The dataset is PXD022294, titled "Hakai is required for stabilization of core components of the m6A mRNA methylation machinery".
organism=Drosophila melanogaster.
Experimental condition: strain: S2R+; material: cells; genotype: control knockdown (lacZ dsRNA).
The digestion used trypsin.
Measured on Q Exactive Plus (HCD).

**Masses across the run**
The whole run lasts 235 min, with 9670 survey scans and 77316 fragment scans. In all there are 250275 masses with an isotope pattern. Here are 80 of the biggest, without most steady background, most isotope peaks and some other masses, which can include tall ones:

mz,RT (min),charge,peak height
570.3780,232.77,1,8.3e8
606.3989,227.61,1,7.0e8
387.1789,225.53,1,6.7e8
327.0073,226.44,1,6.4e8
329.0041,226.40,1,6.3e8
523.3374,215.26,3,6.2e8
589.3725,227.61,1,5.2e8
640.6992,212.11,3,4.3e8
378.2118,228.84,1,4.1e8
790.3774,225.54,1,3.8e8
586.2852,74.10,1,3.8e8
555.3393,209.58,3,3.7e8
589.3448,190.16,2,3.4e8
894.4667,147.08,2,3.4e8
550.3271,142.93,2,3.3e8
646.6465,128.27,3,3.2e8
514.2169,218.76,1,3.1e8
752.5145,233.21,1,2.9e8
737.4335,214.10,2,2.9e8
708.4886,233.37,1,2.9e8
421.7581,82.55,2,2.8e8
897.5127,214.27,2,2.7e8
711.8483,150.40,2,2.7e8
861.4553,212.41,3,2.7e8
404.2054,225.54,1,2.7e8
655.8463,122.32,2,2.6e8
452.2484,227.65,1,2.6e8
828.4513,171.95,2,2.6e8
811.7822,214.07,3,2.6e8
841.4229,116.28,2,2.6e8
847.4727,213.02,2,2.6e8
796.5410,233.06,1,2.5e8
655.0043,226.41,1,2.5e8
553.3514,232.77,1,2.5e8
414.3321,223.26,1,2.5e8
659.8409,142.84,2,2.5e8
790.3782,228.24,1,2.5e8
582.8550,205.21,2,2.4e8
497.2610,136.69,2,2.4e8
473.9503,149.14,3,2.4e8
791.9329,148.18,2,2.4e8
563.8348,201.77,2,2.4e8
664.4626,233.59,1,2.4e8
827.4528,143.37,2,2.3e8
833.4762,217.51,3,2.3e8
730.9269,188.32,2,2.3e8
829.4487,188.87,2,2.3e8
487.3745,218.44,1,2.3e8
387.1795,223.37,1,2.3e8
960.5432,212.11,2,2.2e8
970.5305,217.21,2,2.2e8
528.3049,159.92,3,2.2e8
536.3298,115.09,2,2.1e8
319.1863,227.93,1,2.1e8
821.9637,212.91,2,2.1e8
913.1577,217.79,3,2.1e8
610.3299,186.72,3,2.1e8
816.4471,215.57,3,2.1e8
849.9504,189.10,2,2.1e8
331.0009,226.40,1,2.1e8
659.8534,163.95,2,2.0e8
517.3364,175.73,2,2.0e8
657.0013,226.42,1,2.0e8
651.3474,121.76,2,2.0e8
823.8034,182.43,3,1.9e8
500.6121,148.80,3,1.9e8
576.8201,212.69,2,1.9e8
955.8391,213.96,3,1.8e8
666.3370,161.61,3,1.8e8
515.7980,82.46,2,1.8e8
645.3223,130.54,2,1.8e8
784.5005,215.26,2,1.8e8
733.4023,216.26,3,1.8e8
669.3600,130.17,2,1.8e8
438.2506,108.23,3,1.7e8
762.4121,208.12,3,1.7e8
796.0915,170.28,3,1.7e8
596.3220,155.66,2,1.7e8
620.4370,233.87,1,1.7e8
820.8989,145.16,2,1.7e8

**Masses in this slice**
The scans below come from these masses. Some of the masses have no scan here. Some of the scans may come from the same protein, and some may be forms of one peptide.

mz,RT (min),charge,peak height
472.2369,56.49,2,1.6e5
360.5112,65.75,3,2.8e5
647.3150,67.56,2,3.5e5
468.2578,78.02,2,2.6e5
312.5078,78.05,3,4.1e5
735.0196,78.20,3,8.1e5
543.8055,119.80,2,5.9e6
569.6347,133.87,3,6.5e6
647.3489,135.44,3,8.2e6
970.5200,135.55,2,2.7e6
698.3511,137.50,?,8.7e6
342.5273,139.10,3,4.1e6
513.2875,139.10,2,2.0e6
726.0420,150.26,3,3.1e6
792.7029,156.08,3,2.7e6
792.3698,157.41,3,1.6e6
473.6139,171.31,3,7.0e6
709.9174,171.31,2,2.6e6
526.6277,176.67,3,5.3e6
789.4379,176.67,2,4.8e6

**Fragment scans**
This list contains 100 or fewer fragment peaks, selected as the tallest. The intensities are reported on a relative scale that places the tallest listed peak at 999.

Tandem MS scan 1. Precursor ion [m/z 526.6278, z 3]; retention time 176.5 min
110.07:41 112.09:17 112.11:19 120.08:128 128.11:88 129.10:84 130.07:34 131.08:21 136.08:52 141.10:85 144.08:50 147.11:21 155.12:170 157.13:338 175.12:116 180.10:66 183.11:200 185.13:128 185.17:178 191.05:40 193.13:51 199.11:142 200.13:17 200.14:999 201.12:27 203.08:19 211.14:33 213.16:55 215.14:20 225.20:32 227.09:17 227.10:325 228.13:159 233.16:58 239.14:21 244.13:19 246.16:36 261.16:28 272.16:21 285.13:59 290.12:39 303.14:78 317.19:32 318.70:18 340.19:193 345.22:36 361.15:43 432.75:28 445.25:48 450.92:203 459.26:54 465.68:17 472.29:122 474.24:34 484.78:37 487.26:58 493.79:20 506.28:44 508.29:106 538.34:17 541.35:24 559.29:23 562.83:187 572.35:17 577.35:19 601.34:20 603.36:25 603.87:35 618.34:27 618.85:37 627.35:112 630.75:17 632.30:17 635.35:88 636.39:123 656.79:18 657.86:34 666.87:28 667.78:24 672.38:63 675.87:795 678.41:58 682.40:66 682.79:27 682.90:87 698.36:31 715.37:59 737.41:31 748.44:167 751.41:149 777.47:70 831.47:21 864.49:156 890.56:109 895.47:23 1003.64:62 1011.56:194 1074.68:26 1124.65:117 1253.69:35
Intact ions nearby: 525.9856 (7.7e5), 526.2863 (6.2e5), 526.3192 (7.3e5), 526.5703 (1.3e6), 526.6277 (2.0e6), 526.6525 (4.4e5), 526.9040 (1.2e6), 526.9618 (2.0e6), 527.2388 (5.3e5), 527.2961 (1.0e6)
Assigned peaks:
175.12,y1 +R
246.16,y2 +A
345.22,y3 +V
508.29,y4 +Y
636.39,y5 +K
318.70,y5(2+)
751.41,y6 +D
864.49,y7 +L
432.75,y7(2+)
1011.56,y8 +F
506.28,y8(2+)
1124.65,y9 +L
562.83,y9(2+)
1253.69,y10 +E
627.35,y10(2+)
675.87,y11(2+) +P
450.92,y11(3+)
228.13,b2 +NI
618.34,y10-18(2+)
657.86,b11-18(2+)
200.14,a2
199.11,internal PE-28
211.14,internal IP
227.10,internal PE
233.16,internal LF-28
244.13,internal DK
261.16,internal LF
340.19,internal IPE
487.26,internal PELF
715.37,internal PELFLD
112.09,imm(R-17)
120.08,imm(F)
136.08,imm(Y)
618.85,y10-18(2+)+i
Likeliest peptide: NIPELFLDKYVAR
Probability correct: 99%

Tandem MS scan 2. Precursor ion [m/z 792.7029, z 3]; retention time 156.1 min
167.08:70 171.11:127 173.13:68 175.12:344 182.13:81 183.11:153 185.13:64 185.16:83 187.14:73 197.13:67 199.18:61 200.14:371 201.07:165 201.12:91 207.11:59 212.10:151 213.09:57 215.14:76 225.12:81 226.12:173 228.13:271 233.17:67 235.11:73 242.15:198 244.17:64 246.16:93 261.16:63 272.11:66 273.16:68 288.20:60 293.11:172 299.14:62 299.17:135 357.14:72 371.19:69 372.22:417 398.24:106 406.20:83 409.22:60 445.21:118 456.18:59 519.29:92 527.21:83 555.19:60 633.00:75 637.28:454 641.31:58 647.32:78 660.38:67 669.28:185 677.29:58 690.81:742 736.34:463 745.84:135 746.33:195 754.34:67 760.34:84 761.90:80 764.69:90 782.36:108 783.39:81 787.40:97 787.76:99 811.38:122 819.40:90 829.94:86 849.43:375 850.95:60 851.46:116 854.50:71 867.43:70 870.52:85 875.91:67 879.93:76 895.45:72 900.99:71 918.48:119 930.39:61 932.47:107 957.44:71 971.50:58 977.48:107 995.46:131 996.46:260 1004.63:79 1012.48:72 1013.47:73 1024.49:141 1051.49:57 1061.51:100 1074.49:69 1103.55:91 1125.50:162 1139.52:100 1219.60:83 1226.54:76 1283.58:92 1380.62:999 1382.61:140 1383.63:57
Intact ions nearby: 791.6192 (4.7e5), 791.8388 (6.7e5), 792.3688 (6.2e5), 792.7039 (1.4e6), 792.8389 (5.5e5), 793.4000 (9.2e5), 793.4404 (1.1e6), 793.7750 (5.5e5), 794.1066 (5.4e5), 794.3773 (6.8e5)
Assigned peaks:
175.12,y1 +R
669.28,y4 +C(nem)HE
782.36,y5 +I
895.45,y6 +L
1024.49,y7 +E
1139.52,y8 +D
1226.54,y9 +S
1283.58,y10 +G
1380.62,y11 +P
690.81,y11(2+)
811.38,y13(2+) +LQ
875.91,y14(2+) +E
957.44,y15(2+) +Y
1074.49,y17(2+) +AY
228.13,b2 +QV
299.17,b3 +A
754.34,b6 +YYE
867.43,b7 +L
745.84,y12-18(2+)
746.33,y12-17(2+)
445.21,b4-17
977.48,b8-18
200.14,a2
171.11,internal VA
207.11,internal AY-28
226.12,internal QP
235.11,internal AY
242.15,internal LQ
293.11,internal YE
357.14,internal PGSD
371.19,internal ELQ
406.20,internal YEL
456.18,internal YYE
527.21,internal AYYE
Likeliest peptide: QVAYYELQPGSDELIC(nem)HER as its M+1 isotope
Probability correct: 99%

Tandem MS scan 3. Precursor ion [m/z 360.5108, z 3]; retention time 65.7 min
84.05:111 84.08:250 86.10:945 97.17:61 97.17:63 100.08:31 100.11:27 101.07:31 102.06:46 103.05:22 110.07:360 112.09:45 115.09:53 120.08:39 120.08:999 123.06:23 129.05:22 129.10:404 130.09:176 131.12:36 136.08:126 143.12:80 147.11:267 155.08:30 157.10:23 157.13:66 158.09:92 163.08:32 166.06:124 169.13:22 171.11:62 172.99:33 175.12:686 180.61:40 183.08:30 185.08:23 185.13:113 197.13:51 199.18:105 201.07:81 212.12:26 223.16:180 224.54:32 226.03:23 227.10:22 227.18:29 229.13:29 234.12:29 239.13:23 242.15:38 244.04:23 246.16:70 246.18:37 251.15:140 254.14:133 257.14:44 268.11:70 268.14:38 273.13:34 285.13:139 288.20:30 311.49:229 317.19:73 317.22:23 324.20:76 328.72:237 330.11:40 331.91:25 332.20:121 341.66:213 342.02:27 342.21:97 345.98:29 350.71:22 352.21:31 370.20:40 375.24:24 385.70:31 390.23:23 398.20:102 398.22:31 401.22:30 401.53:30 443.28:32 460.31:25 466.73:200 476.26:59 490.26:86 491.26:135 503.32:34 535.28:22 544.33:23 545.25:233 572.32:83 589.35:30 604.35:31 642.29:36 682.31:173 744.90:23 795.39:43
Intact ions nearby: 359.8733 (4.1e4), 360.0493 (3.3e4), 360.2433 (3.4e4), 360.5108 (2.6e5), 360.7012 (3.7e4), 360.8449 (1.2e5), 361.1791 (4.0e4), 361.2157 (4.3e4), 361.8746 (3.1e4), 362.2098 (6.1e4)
Assigned peaks:
175.12,y1 +R
246.16,y2 +A
317.19,y3 +A
545.25,y4 +C(nem)
273.13,y4(2+)
682.31,y5 +H
341.66,y5(2+)
795.39,y6 +I
398.20,y6(2+)
466.73,y7(2+) +H
311.49,y7(3+)
285.13,b2 +FH
398.22,b3 +I
535.28,b4 +H
268.14,b4(2+)
158.09,y1-17
229.13,y2-17
257.14,a2
223.16,internal HI-28
251.15,internal HI
86.10,imm(L/I)
110.07,imm(H)
112.09,imm(R-17)
120.08,imm(F)
Likeliest peptide: FHIHC(nem)AAR
Probability correct: 99%

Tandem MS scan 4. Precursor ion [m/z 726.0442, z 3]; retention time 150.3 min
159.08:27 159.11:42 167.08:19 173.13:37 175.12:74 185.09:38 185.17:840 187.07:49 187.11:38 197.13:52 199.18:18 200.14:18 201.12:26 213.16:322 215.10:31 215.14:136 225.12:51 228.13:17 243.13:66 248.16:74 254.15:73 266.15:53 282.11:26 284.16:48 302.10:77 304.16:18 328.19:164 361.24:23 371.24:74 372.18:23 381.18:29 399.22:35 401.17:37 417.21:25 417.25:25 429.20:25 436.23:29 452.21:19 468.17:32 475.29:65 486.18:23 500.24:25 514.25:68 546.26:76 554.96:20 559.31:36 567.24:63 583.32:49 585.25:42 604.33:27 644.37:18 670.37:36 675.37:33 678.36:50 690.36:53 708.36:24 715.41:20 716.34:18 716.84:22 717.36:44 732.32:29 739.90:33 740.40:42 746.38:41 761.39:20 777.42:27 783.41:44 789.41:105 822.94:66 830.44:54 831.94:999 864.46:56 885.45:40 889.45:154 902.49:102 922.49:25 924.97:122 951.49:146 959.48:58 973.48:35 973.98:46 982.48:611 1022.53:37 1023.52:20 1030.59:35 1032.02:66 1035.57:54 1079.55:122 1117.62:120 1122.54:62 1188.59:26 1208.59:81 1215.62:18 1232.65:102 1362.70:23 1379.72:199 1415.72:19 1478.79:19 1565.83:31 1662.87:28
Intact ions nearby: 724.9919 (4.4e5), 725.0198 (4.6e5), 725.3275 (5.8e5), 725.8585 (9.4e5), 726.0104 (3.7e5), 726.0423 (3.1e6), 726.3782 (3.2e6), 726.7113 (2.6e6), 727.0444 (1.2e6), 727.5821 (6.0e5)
Assigned peaks:
248.16,y2 +TK
361.24,y3 +L
475.29,y4 +N
604.33,y5 +E
675.37,y6 +A
789.41,y7 +N
902.49,y8 +I
1030.59,y9 +K
1117.62,y10 +S
559.31,y10(2+)
1232.65,y11 +D
1379.72,y12 +F
690.36,y12(2+)
1478.79,y13 +V
739.90,y13(2+)
1565.83,y14 +S
783.41,y14(2+)
1662.87,y15 +P
831.94,y15(2+)
889.45,y16(2+) +D
924.97,y17(2+) +A
982.48,y18(2+) +D
1032.02,y19(2+) +V
213.16,b2 +LV
328.19,b3 +D
399.22,b4 +A
514.25,b5 +D
1215.62,y11-17
1362.70,y12-17
822.94,y15-18(2+)
973.48,y18-18(2+)
973.98,y18-17(2+)
185.17,a2
159.08,internal DA-28
159.11,internal SV-28
167.08,internal PS-18
185.09,internal PS
187.07,internal DA
187.11,internal SV
197.13,internal LT-18
200.14,internal IN-28
215.10,internal VD
215.14,internal LT
228.13,internal IN
266.15,internal PSV-18
284.16,internal PSV
302.10,internal DAD
401.17,internal VDAD
546.26,internal PSVFD
740.40,y13(2+)+i
Likeliest peptide: LVDADPSVFDSKINAENLTK
Probability correct: 99%

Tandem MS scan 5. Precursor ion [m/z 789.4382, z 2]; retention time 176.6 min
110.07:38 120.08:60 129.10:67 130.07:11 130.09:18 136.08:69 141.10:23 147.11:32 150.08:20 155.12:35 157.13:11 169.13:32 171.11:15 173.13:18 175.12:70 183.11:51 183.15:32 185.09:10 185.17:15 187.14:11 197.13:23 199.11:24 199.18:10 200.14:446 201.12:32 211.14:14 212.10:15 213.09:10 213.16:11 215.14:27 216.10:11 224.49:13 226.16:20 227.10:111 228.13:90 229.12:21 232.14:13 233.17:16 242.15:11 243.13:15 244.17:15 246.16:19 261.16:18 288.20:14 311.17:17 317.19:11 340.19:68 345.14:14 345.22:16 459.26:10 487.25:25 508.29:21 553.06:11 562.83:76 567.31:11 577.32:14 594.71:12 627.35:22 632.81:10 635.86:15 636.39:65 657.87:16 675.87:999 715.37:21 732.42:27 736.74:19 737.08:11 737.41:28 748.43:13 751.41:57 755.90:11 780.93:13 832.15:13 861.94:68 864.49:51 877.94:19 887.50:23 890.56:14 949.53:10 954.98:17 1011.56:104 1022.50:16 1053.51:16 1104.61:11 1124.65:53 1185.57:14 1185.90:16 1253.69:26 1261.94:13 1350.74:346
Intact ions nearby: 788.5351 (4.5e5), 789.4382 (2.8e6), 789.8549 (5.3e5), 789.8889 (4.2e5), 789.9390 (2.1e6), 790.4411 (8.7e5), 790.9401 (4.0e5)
The same neutral mass as scan 1, in a different charge state and at about the same time. Recurring here: that scan's y6, y7, y8, y9, y9(2+), y10, y10(2+) and y11(2+).
Assigned peaks:
175.12,y1 +R
246.16,y2 +A
345.22,y3 +V
508.29,y4 +Y
636.39,y5 +K
751.41,y6 +D
864.49,y7 +L
1011.56,y8 +F
1124.65,y9 +L
562.83,y9(2+)
1253.69,y10 +E
627.35,y10(2+)
1350.74,y11 +P
675.87,y11(2+)
732.42,y12(2+) +I
228.13,b2 +NI
567.31,b5 +PEL
200.14,a2
780.93,precursor-17(2+)
171.11,internal VA
183.15,internal IP-28
199.11,internal PE-28
201.12,internal LD-28
211.14,internal IP
215.14,internal EL-28
227.10,internal PE
229.12,internal LD
233.17,internal LF-28
243.13,internal EL
261.16,internal LF
340.19,internal IPE
487.25,internal PELF
715.37,internal PELFLD
120.08,imm(F)
136.08,imm(Y)
Likeliest peptide: NIPELFLDKYVAR
Probability correct: 99%

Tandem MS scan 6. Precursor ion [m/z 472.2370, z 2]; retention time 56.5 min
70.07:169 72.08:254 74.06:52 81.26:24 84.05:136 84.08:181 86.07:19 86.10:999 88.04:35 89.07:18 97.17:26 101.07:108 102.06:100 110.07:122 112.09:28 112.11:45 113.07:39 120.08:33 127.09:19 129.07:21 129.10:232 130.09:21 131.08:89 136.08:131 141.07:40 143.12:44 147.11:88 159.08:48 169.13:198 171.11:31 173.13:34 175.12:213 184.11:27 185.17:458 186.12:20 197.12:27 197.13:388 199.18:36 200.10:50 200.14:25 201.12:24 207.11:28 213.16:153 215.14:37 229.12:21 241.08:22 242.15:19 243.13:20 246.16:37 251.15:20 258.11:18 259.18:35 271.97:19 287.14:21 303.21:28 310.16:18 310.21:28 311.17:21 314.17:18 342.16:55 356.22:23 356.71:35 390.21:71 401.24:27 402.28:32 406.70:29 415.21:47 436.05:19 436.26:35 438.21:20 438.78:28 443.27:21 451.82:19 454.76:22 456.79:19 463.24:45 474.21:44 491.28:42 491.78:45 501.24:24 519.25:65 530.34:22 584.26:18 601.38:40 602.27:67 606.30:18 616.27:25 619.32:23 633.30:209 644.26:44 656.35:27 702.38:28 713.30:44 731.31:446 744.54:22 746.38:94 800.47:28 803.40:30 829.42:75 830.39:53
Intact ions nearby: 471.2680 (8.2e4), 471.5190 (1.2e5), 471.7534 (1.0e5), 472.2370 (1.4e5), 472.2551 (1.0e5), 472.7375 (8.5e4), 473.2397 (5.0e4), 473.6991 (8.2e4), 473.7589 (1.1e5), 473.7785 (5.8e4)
Assigned peaks:
175.12,y1 +R
246.16,y2 +A
474.21,y3 +C(nem)
602.27,y4 +Q
731.31,y5 +E
830.39,y6 +V
213.16,b2 +LV
584.26,y4-18
713.30,y5-18
185.17,a2
72.08,imm(V)
84.05,imm(E-18)
86.10,imm(L/I)
101.07,imm(Q)
102.06,imm(E)
112.09,imm(R-17)
Likeliest peptide: LVEQC(nem)AR
Probability correct: 99%

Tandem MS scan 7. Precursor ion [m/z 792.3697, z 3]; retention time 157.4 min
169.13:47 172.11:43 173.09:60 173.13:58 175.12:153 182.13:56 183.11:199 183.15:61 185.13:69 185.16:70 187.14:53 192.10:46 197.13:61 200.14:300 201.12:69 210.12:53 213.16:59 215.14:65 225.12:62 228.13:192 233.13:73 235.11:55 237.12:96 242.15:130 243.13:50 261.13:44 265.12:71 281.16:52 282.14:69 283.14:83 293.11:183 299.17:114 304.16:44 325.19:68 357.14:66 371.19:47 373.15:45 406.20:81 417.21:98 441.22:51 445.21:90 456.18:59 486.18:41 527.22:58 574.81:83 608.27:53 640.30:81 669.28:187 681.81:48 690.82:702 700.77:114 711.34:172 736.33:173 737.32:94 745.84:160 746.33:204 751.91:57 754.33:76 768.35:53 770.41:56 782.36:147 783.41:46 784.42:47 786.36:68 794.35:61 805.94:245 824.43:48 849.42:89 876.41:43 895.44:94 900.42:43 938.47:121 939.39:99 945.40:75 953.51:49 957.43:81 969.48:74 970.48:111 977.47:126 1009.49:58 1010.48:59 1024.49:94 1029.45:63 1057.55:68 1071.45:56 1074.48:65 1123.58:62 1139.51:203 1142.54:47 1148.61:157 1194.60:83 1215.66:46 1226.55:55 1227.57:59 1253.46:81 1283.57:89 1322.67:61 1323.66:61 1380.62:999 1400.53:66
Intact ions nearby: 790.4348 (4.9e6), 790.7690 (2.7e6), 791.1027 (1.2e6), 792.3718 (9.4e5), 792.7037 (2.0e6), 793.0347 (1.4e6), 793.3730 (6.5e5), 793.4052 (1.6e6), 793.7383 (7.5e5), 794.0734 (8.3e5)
Assigned peaks:
175.12,y1 +R
304.16,y2 +E
441.22,y3 +H
669.28,y4 +C(nem)
782.36,y5 +I
895.44,y6 +L
1024.49,y7 +E
1139.51,y8 +D
1226.55,y9 +S
1283.57,y10 +G
1380.62,y11 +P
690.82,y11(2+)
957.43,y15(2+)
1074.48,y17(2+) +AY
228.13,b2 +QV
299.17,b3 +A
754.33,b6 +YYE
681.81,y11-18(2+)
745.84,y12-18(2+)
746.33,y12-17(2+)
210.12,b2-18
281.16,b3-18
282.14,b3-17
445.21,b4-17
608.27,b5-17
736.33,b6-18
849.42,b7-18
977.47,b8-18
200.14,a2
786.36,precursor-18(3+)
215.14,internal EL-28
225.12,internal EL-18
235.11,internal AY
242.15,internal LQ
243.13,internal EL
265.12,internal YE-28
283.14,internal QPG
293.11,internal YE
357.14,internal PGSD
371.19,internal ELQ
406.20,internal YEL
456.18,internal YYE
486.18,internal PGSDE
527.22,internal AYYE
Likeliest peptide: QVAYYELQPGSDELIC(nem)HER
Probability correct: 99%

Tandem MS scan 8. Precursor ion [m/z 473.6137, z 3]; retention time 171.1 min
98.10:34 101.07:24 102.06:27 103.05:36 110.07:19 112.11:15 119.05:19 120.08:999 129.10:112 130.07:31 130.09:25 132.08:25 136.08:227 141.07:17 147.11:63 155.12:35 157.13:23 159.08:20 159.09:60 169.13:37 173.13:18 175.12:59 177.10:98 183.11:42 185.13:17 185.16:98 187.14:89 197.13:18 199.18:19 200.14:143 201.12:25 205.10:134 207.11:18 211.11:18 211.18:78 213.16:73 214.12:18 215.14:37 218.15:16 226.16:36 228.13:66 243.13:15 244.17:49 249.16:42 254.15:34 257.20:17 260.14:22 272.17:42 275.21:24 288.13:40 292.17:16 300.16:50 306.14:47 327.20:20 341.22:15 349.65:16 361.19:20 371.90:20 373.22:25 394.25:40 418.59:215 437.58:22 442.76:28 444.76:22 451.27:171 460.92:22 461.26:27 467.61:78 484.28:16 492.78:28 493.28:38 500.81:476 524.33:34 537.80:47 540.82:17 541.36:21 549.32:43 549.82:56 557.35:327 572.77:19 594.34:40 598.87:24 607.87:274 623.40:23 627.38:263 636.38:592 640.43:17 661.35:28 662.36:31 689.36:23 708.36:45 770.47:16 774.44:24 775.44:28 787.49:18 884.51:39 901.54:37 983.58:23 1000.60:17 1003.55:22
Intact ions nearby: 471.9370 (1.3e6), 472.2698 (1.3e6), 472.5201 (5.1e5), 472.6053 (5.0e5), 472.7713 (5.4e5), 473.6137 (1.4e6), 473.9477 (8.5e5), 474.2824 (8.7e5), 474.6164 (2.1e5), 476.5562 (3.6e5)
Assigned peaks:
175.12,y1 +R
272.17,y2 +P
541.36,y4 +LR
640.43,y5 +V
787.49,y6 +F
394.25,y6(2+)
901.54,y7 +N
451.27,y7(2+)
1000.60,y8 +V
500.81,y8(2+)
557.35,y9(2+) +L
371.90,y9(3+)
607.87,y10(2+) +T
636.38,y11(2+) +G
205.10,b2 +FG
306.14,b3 +T
524.33,y4-17
623.40,y5-17
770.47,y6-17
884.51,y7-17
442.76,y7-17(2+)
983.58,y8-17
598.87,y10-18(2+)
627.38,y11-18(2+)
288.13,b3-18
177.10,a2
467.61,precursor-18(3+)
141.07,internal GT-18
159.08,internal GT
185.16,internal LV-28
187.14,internal TL-28
197.13,internal TL-18
213.16,internal LV
214.12,internal VN
215.14,internal TL
327.20,internal LVN
361.19,internal VNF
120.08,imm(F)
Likeliest peptide: FGTLVNFVLRPR
Probability correct: 99%

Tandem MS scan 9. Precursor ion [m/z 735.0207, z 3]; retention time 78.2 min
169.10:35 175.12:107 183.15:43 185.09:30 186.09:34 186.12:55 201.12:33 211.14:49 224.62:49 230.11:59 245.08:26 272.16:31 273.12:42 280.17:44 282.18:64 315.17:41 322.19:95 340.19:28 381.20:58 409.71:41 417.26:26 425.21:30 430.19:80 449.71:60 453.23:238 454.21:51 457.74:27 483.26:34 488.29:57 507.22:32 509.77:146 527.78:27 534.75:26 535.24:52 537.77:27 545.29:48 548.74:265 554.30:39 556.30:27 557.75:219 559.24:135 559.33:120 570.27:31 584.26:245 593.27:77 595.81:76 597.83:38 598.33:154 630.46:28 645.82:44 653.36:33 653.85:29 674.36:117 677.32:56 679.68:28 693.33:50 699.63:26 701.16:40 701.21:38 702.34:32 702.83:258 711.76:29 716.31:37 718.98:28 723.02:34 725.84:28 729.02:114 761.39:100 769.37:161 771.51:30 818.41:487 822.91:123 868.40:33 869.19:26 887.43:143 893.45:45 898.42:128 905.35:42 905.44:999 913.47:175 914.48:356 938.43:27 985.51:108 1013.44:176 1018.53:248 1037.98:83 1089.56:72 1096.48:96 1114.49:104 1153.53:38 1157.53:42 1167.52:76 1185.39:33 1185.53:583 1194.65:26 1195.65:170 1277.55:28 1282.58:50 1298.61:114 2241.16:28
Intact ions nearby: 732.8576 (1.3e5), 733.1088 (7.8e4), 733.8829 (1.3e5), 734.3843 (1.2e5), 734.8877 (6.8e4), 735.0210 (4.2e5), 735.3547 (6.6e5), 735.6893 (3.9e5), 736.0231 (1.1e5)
Assigned peaks:
175.12,y1 +R
417.26,y3 +NK
488.29,y4 +A
559.33,y5 +A
280.17,y5(2+)
674.36,y6 +D
761.39,y7 +S
381.20,y7(2+)
818.41,y8 +G
409.71,y8(2+)
905.44,y9 +S
453.23,y9(2+)
1018.53,y10 +I
509.77,y10(2+)
1089.56,y11 +A
545.29,y11(2+)
595.81,y12(2+) +T
822.91,y16(2+)
887.43,y17(2+) +E
1037.98,y20(2+) +GED
186.12,b2 +KG
315.17,b3 +E
430.19,b4 +D
559.24,b5 +E
769.37,b7 +PL
898.42,b8 +E
449.71,b8(2+)
1013.44,b9 +D
507.22,b9(2+)
1114.49,b10 +T
557.75,b10(2+)
1185.53,b11 +A
593.27,b11(2+)
1298.61,b12 +I
693.33,b13(2+) +S
169.10,b2-17
1096.48,b10-18
548.74,b10-18(2+)
1167.52,b11-18
584.26,b11-18(2+)
1157.53,a11
729.02,precursor-18(3+)
183.15,internal PL-28
186.09,internal AN
201.12,internal IS
211.14,internal PL
245.08,internal ED
272.16,internal AIS
340.19,internal EPL
Likeliest peptide: KGEDEPLEDTAISGSDAANKR
Probability correct: 99%

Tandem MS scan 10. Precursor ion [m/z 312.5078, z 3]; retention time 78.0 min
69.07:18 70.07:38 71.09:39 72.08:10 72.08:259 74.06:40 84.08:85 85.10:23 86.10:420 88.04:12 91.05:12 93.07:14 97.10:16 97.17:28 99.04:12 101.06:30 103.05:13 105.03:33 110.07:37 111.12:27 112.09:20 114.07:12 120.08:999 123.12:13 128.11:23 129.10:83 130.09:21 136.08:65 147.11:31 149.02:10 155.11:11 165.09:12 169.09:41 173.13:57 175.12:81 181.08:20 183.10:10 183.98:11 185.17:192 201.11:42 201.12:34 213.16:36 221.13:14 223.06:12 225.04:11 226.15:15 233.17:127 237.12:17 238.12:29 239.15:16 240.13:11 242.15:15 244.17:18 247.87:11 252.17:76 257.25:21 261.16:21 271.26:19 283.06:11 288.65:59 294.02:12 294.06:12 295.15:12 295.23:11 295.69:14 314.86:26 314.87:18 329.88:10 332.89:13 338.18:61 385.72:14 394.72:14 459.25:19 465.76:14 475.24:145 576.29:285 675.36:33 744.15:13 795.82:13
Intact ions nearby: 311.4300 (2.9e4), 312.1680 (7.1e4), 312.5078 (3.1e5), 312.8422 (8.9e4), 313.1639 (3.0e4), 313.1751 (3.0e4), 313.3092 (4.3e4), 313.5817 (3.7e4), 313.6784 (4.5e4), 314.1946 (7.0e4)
Assigned peaks:
175.12,y1 +R
475.24,y3 +YH
238.12,y3(2+)
576.29,y4 +T
288.65,y4(2+)
675.36,y5 +V
338.18,y5(2+)
394.72,y6(2+) +L
261.16,b2 +FL
295.15,y2-17
385.72,y6-18(2+)
233.17,a2
173.13,internal VT-28
185.17,internal LV-28
201.12,internal VT
213.16,internal LV
72.08,imm(V)
74.06,imm(T)
86.10,imm(L/I)
110.07,imm(H)
112.09,imm(R-17)
120.08,imm(F)
136.08,imm(Y)
Likeliest peptide: FLVTYHR
Probability correct: 98%

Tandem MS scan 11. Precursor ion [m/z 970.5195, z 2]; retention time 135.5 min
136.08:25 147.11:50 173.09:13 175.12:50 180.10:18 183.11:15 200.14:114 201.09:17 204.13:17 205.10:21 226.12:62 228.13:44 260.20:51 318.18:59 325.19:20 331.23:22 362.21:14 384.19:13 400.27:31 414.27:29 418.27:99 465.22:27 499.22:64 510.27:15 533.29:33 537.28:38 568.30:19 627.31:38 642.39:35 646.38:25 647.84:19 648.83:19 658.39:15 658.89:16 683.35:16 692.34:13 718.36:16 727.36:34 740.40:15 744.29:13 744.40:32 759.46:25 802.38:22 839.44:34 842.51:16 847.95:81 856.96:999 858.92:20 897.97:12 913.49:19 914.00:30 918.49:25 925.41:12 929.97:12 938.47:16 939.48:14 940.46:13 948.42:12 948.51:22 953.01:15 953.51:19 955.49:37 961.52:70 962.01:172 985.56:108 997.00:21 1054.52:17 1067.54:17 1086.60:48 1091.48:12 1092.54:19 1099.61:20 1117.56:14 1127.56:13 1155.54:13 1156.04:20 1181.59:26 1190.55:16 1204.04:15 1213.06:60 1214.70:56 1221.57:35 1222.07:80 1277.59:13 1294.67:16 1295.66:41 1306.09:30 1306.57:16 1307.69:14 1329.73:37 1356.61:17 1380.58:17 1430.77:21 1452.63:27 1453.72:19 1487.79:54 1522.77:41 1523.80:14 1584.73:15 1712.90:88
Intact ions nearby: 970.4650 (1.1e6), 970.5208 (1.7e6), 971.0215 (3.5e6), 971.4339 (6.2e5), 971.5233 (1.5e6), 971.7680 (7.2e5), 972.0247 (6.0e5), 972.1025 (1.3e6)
Assigned peaks:
147.11,y1 +K
260.20,y2 +L
331.23,y3 +A
418.27,y4 +S
533.29,y5 +D
646.38,y6 +L
759.46,y7 +I
985.56,y9 +PE
1086.60,y10 +T
1214.70,y11 +K
1329.73,y12 +D
1430.77,y13 +T
1487.79,y14 +G
744.40,y14(2+)
1712.90,y16 +PQ
856.96,y16(2+)
913.49,y17(2+) +L
228.13,b2 +NL
325.19,b3 +P
510.27,b5 +QG
955.49,b9
1294.67,b12 +PEI
647.84,b12(2+)
1522.77,b14 +LD
847.95,y16-18(2+)
938.47,b9-17
200.14,a2
961.52,precursor-18(2+)
962.01,precursor-17(2+)
226.12,internal PQ
384.19,internal PQGT
499.22,internal PQGTD
568.30,internal PEILD
627.31,internal PQGTDK
914.00,y17(2+)+i
Likeliest peptide: NLPQGTDKTPEILDSALK
Probability correct: 99%

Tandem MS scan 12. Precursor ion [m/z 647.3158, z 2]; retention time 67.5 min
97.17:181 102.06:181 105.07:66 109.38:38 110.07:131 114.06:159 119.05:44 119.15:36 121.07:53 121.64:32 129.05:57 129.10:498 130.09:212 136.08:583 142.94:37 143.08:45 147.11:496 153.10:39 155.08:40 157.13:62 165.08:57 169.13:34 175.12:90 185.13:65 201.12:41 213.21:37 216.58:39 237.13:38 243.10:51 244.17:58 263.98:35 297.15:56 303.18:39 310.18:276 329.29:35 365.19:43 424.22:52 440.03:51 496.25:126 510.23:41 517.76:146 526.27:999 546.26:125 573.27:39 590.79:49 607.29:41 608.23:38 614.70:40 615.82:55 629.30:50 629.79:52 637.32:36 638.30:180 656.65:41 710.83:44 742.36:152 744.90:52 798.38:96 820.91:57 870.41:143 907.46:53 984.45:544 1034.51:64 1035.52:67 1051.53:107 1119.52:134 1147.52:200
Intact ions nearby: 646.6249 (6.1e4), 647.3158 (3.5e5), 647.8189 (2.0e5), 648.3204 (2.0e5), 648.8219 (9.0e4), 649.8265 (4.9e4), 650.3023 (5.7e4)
Assigned peaks:
147.11,y1 +K
310.18,y2 +Y
424.22,y3 +N
798.38,y7
1051.53,y9 +PR
526.27,y9(2+)
590.79,y10(2+) +E
114.06,b1 +(ac)-A
243.10,b2 +E
496.25,b4 +PR
297.15,b5(2+) +P
870.41,b8 +GGY
984.45,b9 +N
1147.52,b10 +Y
129.10,y1-18
130.09,y1-17
1034.51,y9-17
517.76,y9-17(2+)
1119.52,a10
155.08,internal PG
102.06,imm(E)
136.08,imm(Y)
1035.52,y9-17+i
Likeliest peptide: (ac)-AEPRPGGYNYK
Probability correct: 99%

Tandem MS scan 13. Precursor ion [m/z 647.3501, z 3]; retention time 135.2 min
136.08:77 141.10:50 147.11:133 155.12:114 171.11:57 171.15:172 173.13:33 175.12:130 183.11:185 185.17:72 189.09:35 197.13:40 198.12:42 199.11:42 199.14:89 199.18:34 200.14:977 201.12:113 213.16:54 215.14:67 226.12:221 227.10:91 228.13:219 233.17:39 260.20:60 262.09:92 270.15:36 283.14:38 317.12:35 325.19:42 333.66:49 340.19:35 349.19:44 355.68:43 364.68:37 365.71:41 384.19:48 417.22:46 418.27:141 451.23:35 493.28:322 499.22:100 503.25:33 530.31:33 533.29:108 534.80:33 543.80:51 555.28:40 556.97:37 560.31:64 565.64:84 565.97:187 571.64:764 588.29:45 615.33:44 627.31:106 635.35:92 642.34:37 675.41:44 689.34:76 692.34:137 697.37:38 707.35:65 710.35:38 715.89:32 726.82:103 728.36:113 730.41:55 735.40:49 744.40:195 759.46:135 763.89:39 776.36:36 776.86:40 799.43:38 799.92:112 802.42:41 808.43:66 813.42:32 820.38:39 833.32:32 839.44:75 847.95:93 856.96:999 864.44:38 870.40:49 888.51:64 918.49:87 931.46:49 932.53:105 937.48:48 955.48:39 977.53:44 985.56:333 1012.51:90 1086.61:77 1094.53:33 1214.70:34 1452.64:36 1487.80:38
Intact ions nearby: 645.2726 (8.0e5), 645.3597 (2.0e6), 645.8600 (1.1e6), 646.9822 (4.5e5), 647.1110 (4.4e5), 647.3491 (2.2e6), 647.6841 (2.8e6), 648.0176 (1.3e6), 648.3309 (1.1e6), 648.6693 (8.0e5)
Same neutral mass as scan 11, at another charge and at about the same time. Recurring here: scan 11's y5, y7, y9, y10, y11, y14, y14(2+) and y16(2+).
Assigned peaks:
147.11,y1 +K
260.20,y2 +L
418.27,y4 +SA
533.29,y5 +D
759.46,y7 +IL
888.51,y8 +E
985.56,y9 +P
493.28,y9(2+)
1086.61,y10 +T
543.80,y10(2+)
1214.70,y11 +K
715.89,y13(2+) +TD
1487.80,y14 +G
744.40,y14(2+)
808.43,y15(2+) +Q
856.96,y16(2+) +P
571.64,y16(3+)
228.13,b2 +NL
325.19,b3 +P
955.48,b9
201.12,y4-17(2+)
534.80,y10-18(2+)
735.40,y14-18(2+)
799.43,y15-18(2+)
799.92,y15-17(2+)
847.95,y16-18(2+)
937.48,b9-18
200.14,a2
171.11,internal TP-28
198.12,internal PQ-28
199.11,internal TP
226.12,internal PQ
227.10,internal PE
283.14,internal PQG
340.19,internal PEI
384.19,internal PQGT
499.22,internal PQGTD
627.31,internal PQGTDK
Likeliest peptide: NLPQGTDKTPEILDSALK
Probability correct: 99%

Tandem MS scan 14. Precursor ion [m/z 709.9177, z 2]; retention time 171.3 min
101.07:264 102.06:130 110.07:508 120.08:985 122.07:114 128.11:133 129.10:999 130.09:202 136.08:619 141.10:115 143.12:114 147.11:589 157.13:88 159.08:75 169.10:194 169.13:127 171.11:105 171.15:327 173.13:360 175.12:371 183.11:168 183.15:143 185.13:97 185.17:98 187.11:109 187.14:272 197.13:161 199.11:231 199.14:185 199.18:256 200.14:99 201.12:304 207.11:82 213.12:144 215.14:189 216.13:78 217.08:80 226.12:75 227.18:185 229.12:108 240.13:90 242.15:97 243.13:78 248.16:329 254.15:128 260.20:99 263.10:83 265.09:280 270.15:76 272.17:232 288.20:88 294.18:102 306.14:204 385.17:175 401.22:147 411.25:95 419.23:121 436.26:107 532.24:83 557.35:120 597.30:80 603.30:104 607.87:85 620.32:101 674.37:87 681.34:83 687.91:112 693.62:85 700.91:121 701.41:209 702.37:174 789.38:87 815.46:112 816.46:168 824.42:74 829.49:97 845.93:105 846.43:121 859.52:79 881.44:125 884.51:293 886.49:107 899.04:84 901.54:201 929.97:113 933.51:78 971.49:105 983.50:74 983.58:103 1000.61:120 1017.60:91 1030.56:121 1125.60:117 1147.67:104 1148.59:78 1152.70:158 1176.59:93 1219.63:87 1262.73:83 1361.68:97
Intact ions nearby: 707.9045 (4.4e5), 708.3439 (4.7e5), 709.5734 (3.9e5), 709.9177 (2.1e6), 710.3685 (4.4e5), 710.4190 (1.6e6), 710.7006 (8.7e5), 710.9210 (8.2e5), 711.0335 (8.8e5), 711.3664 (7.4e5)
The same neutral mass as scan 8, in a different charge state and at about the same time. Recurring here: scan 8's b3, y1, y2, y7, y8, y9(2+) and y10(2+).
Assigned peaks:
175.12,y1 +R
272.17,y2 +P
901.54,y7
1000.61,y8 +V
557.35,y9(2+) +L
607.87,y10(2+) +T
306.14,b3 +FGT
419.23,b4 +L
1147.67,b10
411.25,y3-17
884.51,y7-17
983.58,y8-17
401.22,b4-18
701.41,precursor-17(2+)
120.08,imm(F)
Likeliest peptide: FGTLVNFVLRPR
Probability correct: 99%

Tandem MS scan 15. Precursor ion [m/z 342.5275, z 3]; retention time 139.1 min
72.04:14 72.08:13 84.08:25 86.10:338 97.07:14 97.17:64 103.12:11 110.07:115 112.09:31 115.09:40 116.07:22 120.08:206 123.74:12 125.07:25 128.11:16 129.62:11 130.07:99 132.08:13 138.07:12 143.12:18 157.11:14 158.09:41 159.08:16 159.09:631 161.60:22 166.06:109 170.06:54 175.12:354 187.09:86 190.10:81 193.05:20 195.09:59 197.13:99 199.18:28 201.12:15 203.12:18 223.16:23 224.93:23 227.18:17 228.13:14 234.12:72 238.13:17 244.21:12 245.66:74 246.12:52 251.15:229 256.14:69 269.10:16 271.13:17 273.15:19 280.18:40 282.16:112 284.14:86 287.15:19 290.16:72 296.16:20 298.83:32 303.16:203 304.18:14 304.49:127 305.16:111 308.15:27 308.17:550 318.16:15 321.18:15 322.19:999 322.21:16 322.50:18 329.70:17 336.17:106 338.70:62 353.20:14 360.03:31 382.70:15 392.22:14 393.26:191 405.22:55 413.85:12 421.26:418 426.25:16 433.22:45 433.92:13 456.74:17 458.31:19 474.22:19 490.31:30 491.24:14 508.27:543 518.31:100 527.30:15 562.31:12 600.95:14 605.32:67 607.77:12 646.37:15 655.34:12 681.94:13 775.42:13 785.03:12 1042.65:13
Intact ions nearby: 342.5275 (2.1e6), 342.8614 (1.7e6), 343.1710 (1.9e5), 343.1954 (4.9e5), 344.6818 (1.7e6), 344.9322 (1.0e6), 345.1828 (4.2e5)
Assigned peaks:
175.12,y1 +R
322.19,y2 +F
161.60,y2(2+)
508.27,y3 +W
605.32,y4 +P
303.16,y4(2+)
775.42,y6 +GL
456.74,y7(2+) +H
251.15,b2 +IH
308.17,b3 +G
421.26,b4 +L
518.31,b5 +P
157.11,y1-18
158.09,y1-17
304.18,y2-18
305.16,y2-17
491.24,y3-17
246.12,y3-17(2+)
290.16,b3-18
223.16,a2
280.18,a3
393.26,a4
490.31,a5
195.09,internal HG
256.14,internal PW-28
284.14,internal PW
405.22,internal HGLP
86.10,imm(L/I)
110.07,imm(H)
112.09,imm(R-17)
120.08,imm(F)
159.09,imm(W)
Likeliest peptide: IHGLPWFR
Probability correct: 99%

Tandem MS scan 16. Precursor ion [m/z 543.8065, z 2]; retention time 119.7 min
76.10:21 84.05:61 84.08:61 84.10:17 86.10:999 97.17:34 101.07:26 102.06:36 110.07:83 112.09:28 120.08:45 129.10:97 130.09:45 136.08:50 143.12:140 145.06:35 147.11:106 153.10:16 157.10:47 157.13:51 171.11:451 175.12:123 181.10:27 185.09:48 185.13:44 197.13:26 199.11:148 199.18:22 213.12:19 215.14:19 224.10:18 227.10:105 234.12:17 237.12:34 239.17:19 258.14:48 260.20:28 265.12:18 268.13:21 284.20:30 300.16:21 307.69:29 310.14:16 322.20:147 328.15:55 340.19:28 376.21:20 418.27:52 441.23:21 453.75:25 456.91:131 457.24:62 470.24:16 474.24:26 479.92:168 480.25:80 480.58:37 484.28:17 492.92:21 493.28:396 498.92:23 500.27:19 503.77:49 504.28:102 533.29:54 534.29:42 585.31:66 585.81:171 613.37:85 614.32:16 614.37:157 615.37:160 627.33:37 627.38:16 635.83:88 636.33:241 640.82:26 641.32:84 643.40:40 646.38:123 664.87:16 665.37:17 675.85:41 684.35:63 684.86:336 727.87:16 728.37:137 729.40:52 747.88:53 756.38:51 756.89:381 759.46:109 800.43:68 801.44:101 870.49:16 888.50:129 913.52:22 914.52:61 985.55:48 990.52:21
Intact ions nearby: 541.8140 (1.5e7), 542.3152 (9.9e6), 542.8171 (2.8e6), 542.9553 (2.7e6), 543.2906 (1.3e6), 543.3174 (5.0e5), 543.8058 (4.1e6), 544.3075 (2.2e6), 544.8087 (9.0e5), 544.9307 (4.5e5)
Relative to scan 11, this peptide measures about 853.43 Da lighter. Shared peaks include that scan's y1, y2, y4, y5, y6, y7 and y9. Shifted by that mass: that scan's b12 to 441.23 (b4 here).
Assigned peaks:
147.11,y1 +K
260.20,y2 +L
418.27,y4 +SA
533.29,y5 +D
646.38,y6 +L
759.46,y7 +I
888.50,y8 +E
985.55,y9 +P
493.28,y9(2+)
199.11,b2 +TP
328.15,b3 +E
441.23,b4 +I
756.38,b7 +LDS
129.10,y1-18
130.09,y1-17
258.14,y5-18(2+)
870.49,y8-18
484.28,y9-18(2+)
181.10,b2-18
310.14,b3-18
171.11,a2
300.16,a3
340.19,internal PEI
84.05,imm(E-18)
84.08,imm(K-17)
86.10,imm(L/I)
102.06,imm(E)
Likeliest peptide: TPEILDSALK
Probability correct: 99%

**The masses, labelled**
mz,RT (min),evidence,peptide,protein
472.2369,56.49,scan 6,LVEQC(nem)AR,xmas
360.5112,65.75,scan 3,FHIHC(nem)AAR,xmas
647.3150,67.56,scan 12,(ac)-AEPRPGGYNYK,xmas
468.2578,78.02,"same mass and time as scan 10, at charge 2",FLVTYHR,Cds
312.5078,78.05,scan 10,FLVTYHR,Cds
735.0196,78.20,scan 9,KGEDEPLEDTAISGSDAANKR,Cds
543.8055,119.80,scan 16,TPEILDSALK,Cds
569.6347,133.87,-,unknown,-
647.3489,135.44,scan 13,NLPQGTDKTPEILDSALK,Cds
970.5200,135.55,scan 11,NLPQGTDKTPEILDSALK,Cds
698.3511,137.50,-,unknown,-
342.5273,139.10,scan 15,IHGLPWFR,Cds
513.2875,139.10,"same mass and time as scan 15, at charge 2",IHGLPWFR,Cds
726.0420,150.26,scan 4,LVDADPSVFDSKINAENLTK,xmas
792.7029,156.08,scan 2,QVAYYELQPGSDELIC(nem)HER as its M+1 isotope,xmas
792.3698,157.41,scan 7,QVAYYELQPGSDELIC(nem)HER,xmas
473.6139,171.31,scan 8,FGTLVNFVLRPR,xmas
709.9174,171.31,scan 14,FGTLVNFVLRPR,xmas
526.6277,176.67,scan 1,NIPELFLDKYVAR,xmas
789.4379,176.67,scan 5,NIPELFLDKYVAR,xmas

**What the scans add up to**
- Scans 1, 2, 3, 4, 5, 6, 7, 8, 12 and 14: 7 peptides of Protein xmas (xmas, Q9U3V9). These scans cover residues 2-12, 18-30, 36-47, 219-237 and 318-352 of its 2079 residues.
- Scans 9, 10, 11, 13, 15 and 16: 5 peptides of Phosphatidate cytidylyltransferase, photoreceptor-specific (Cds, P56079). These scans cover residues 8-28, 57-74, 133-140 and 175-181 of its 447 residues.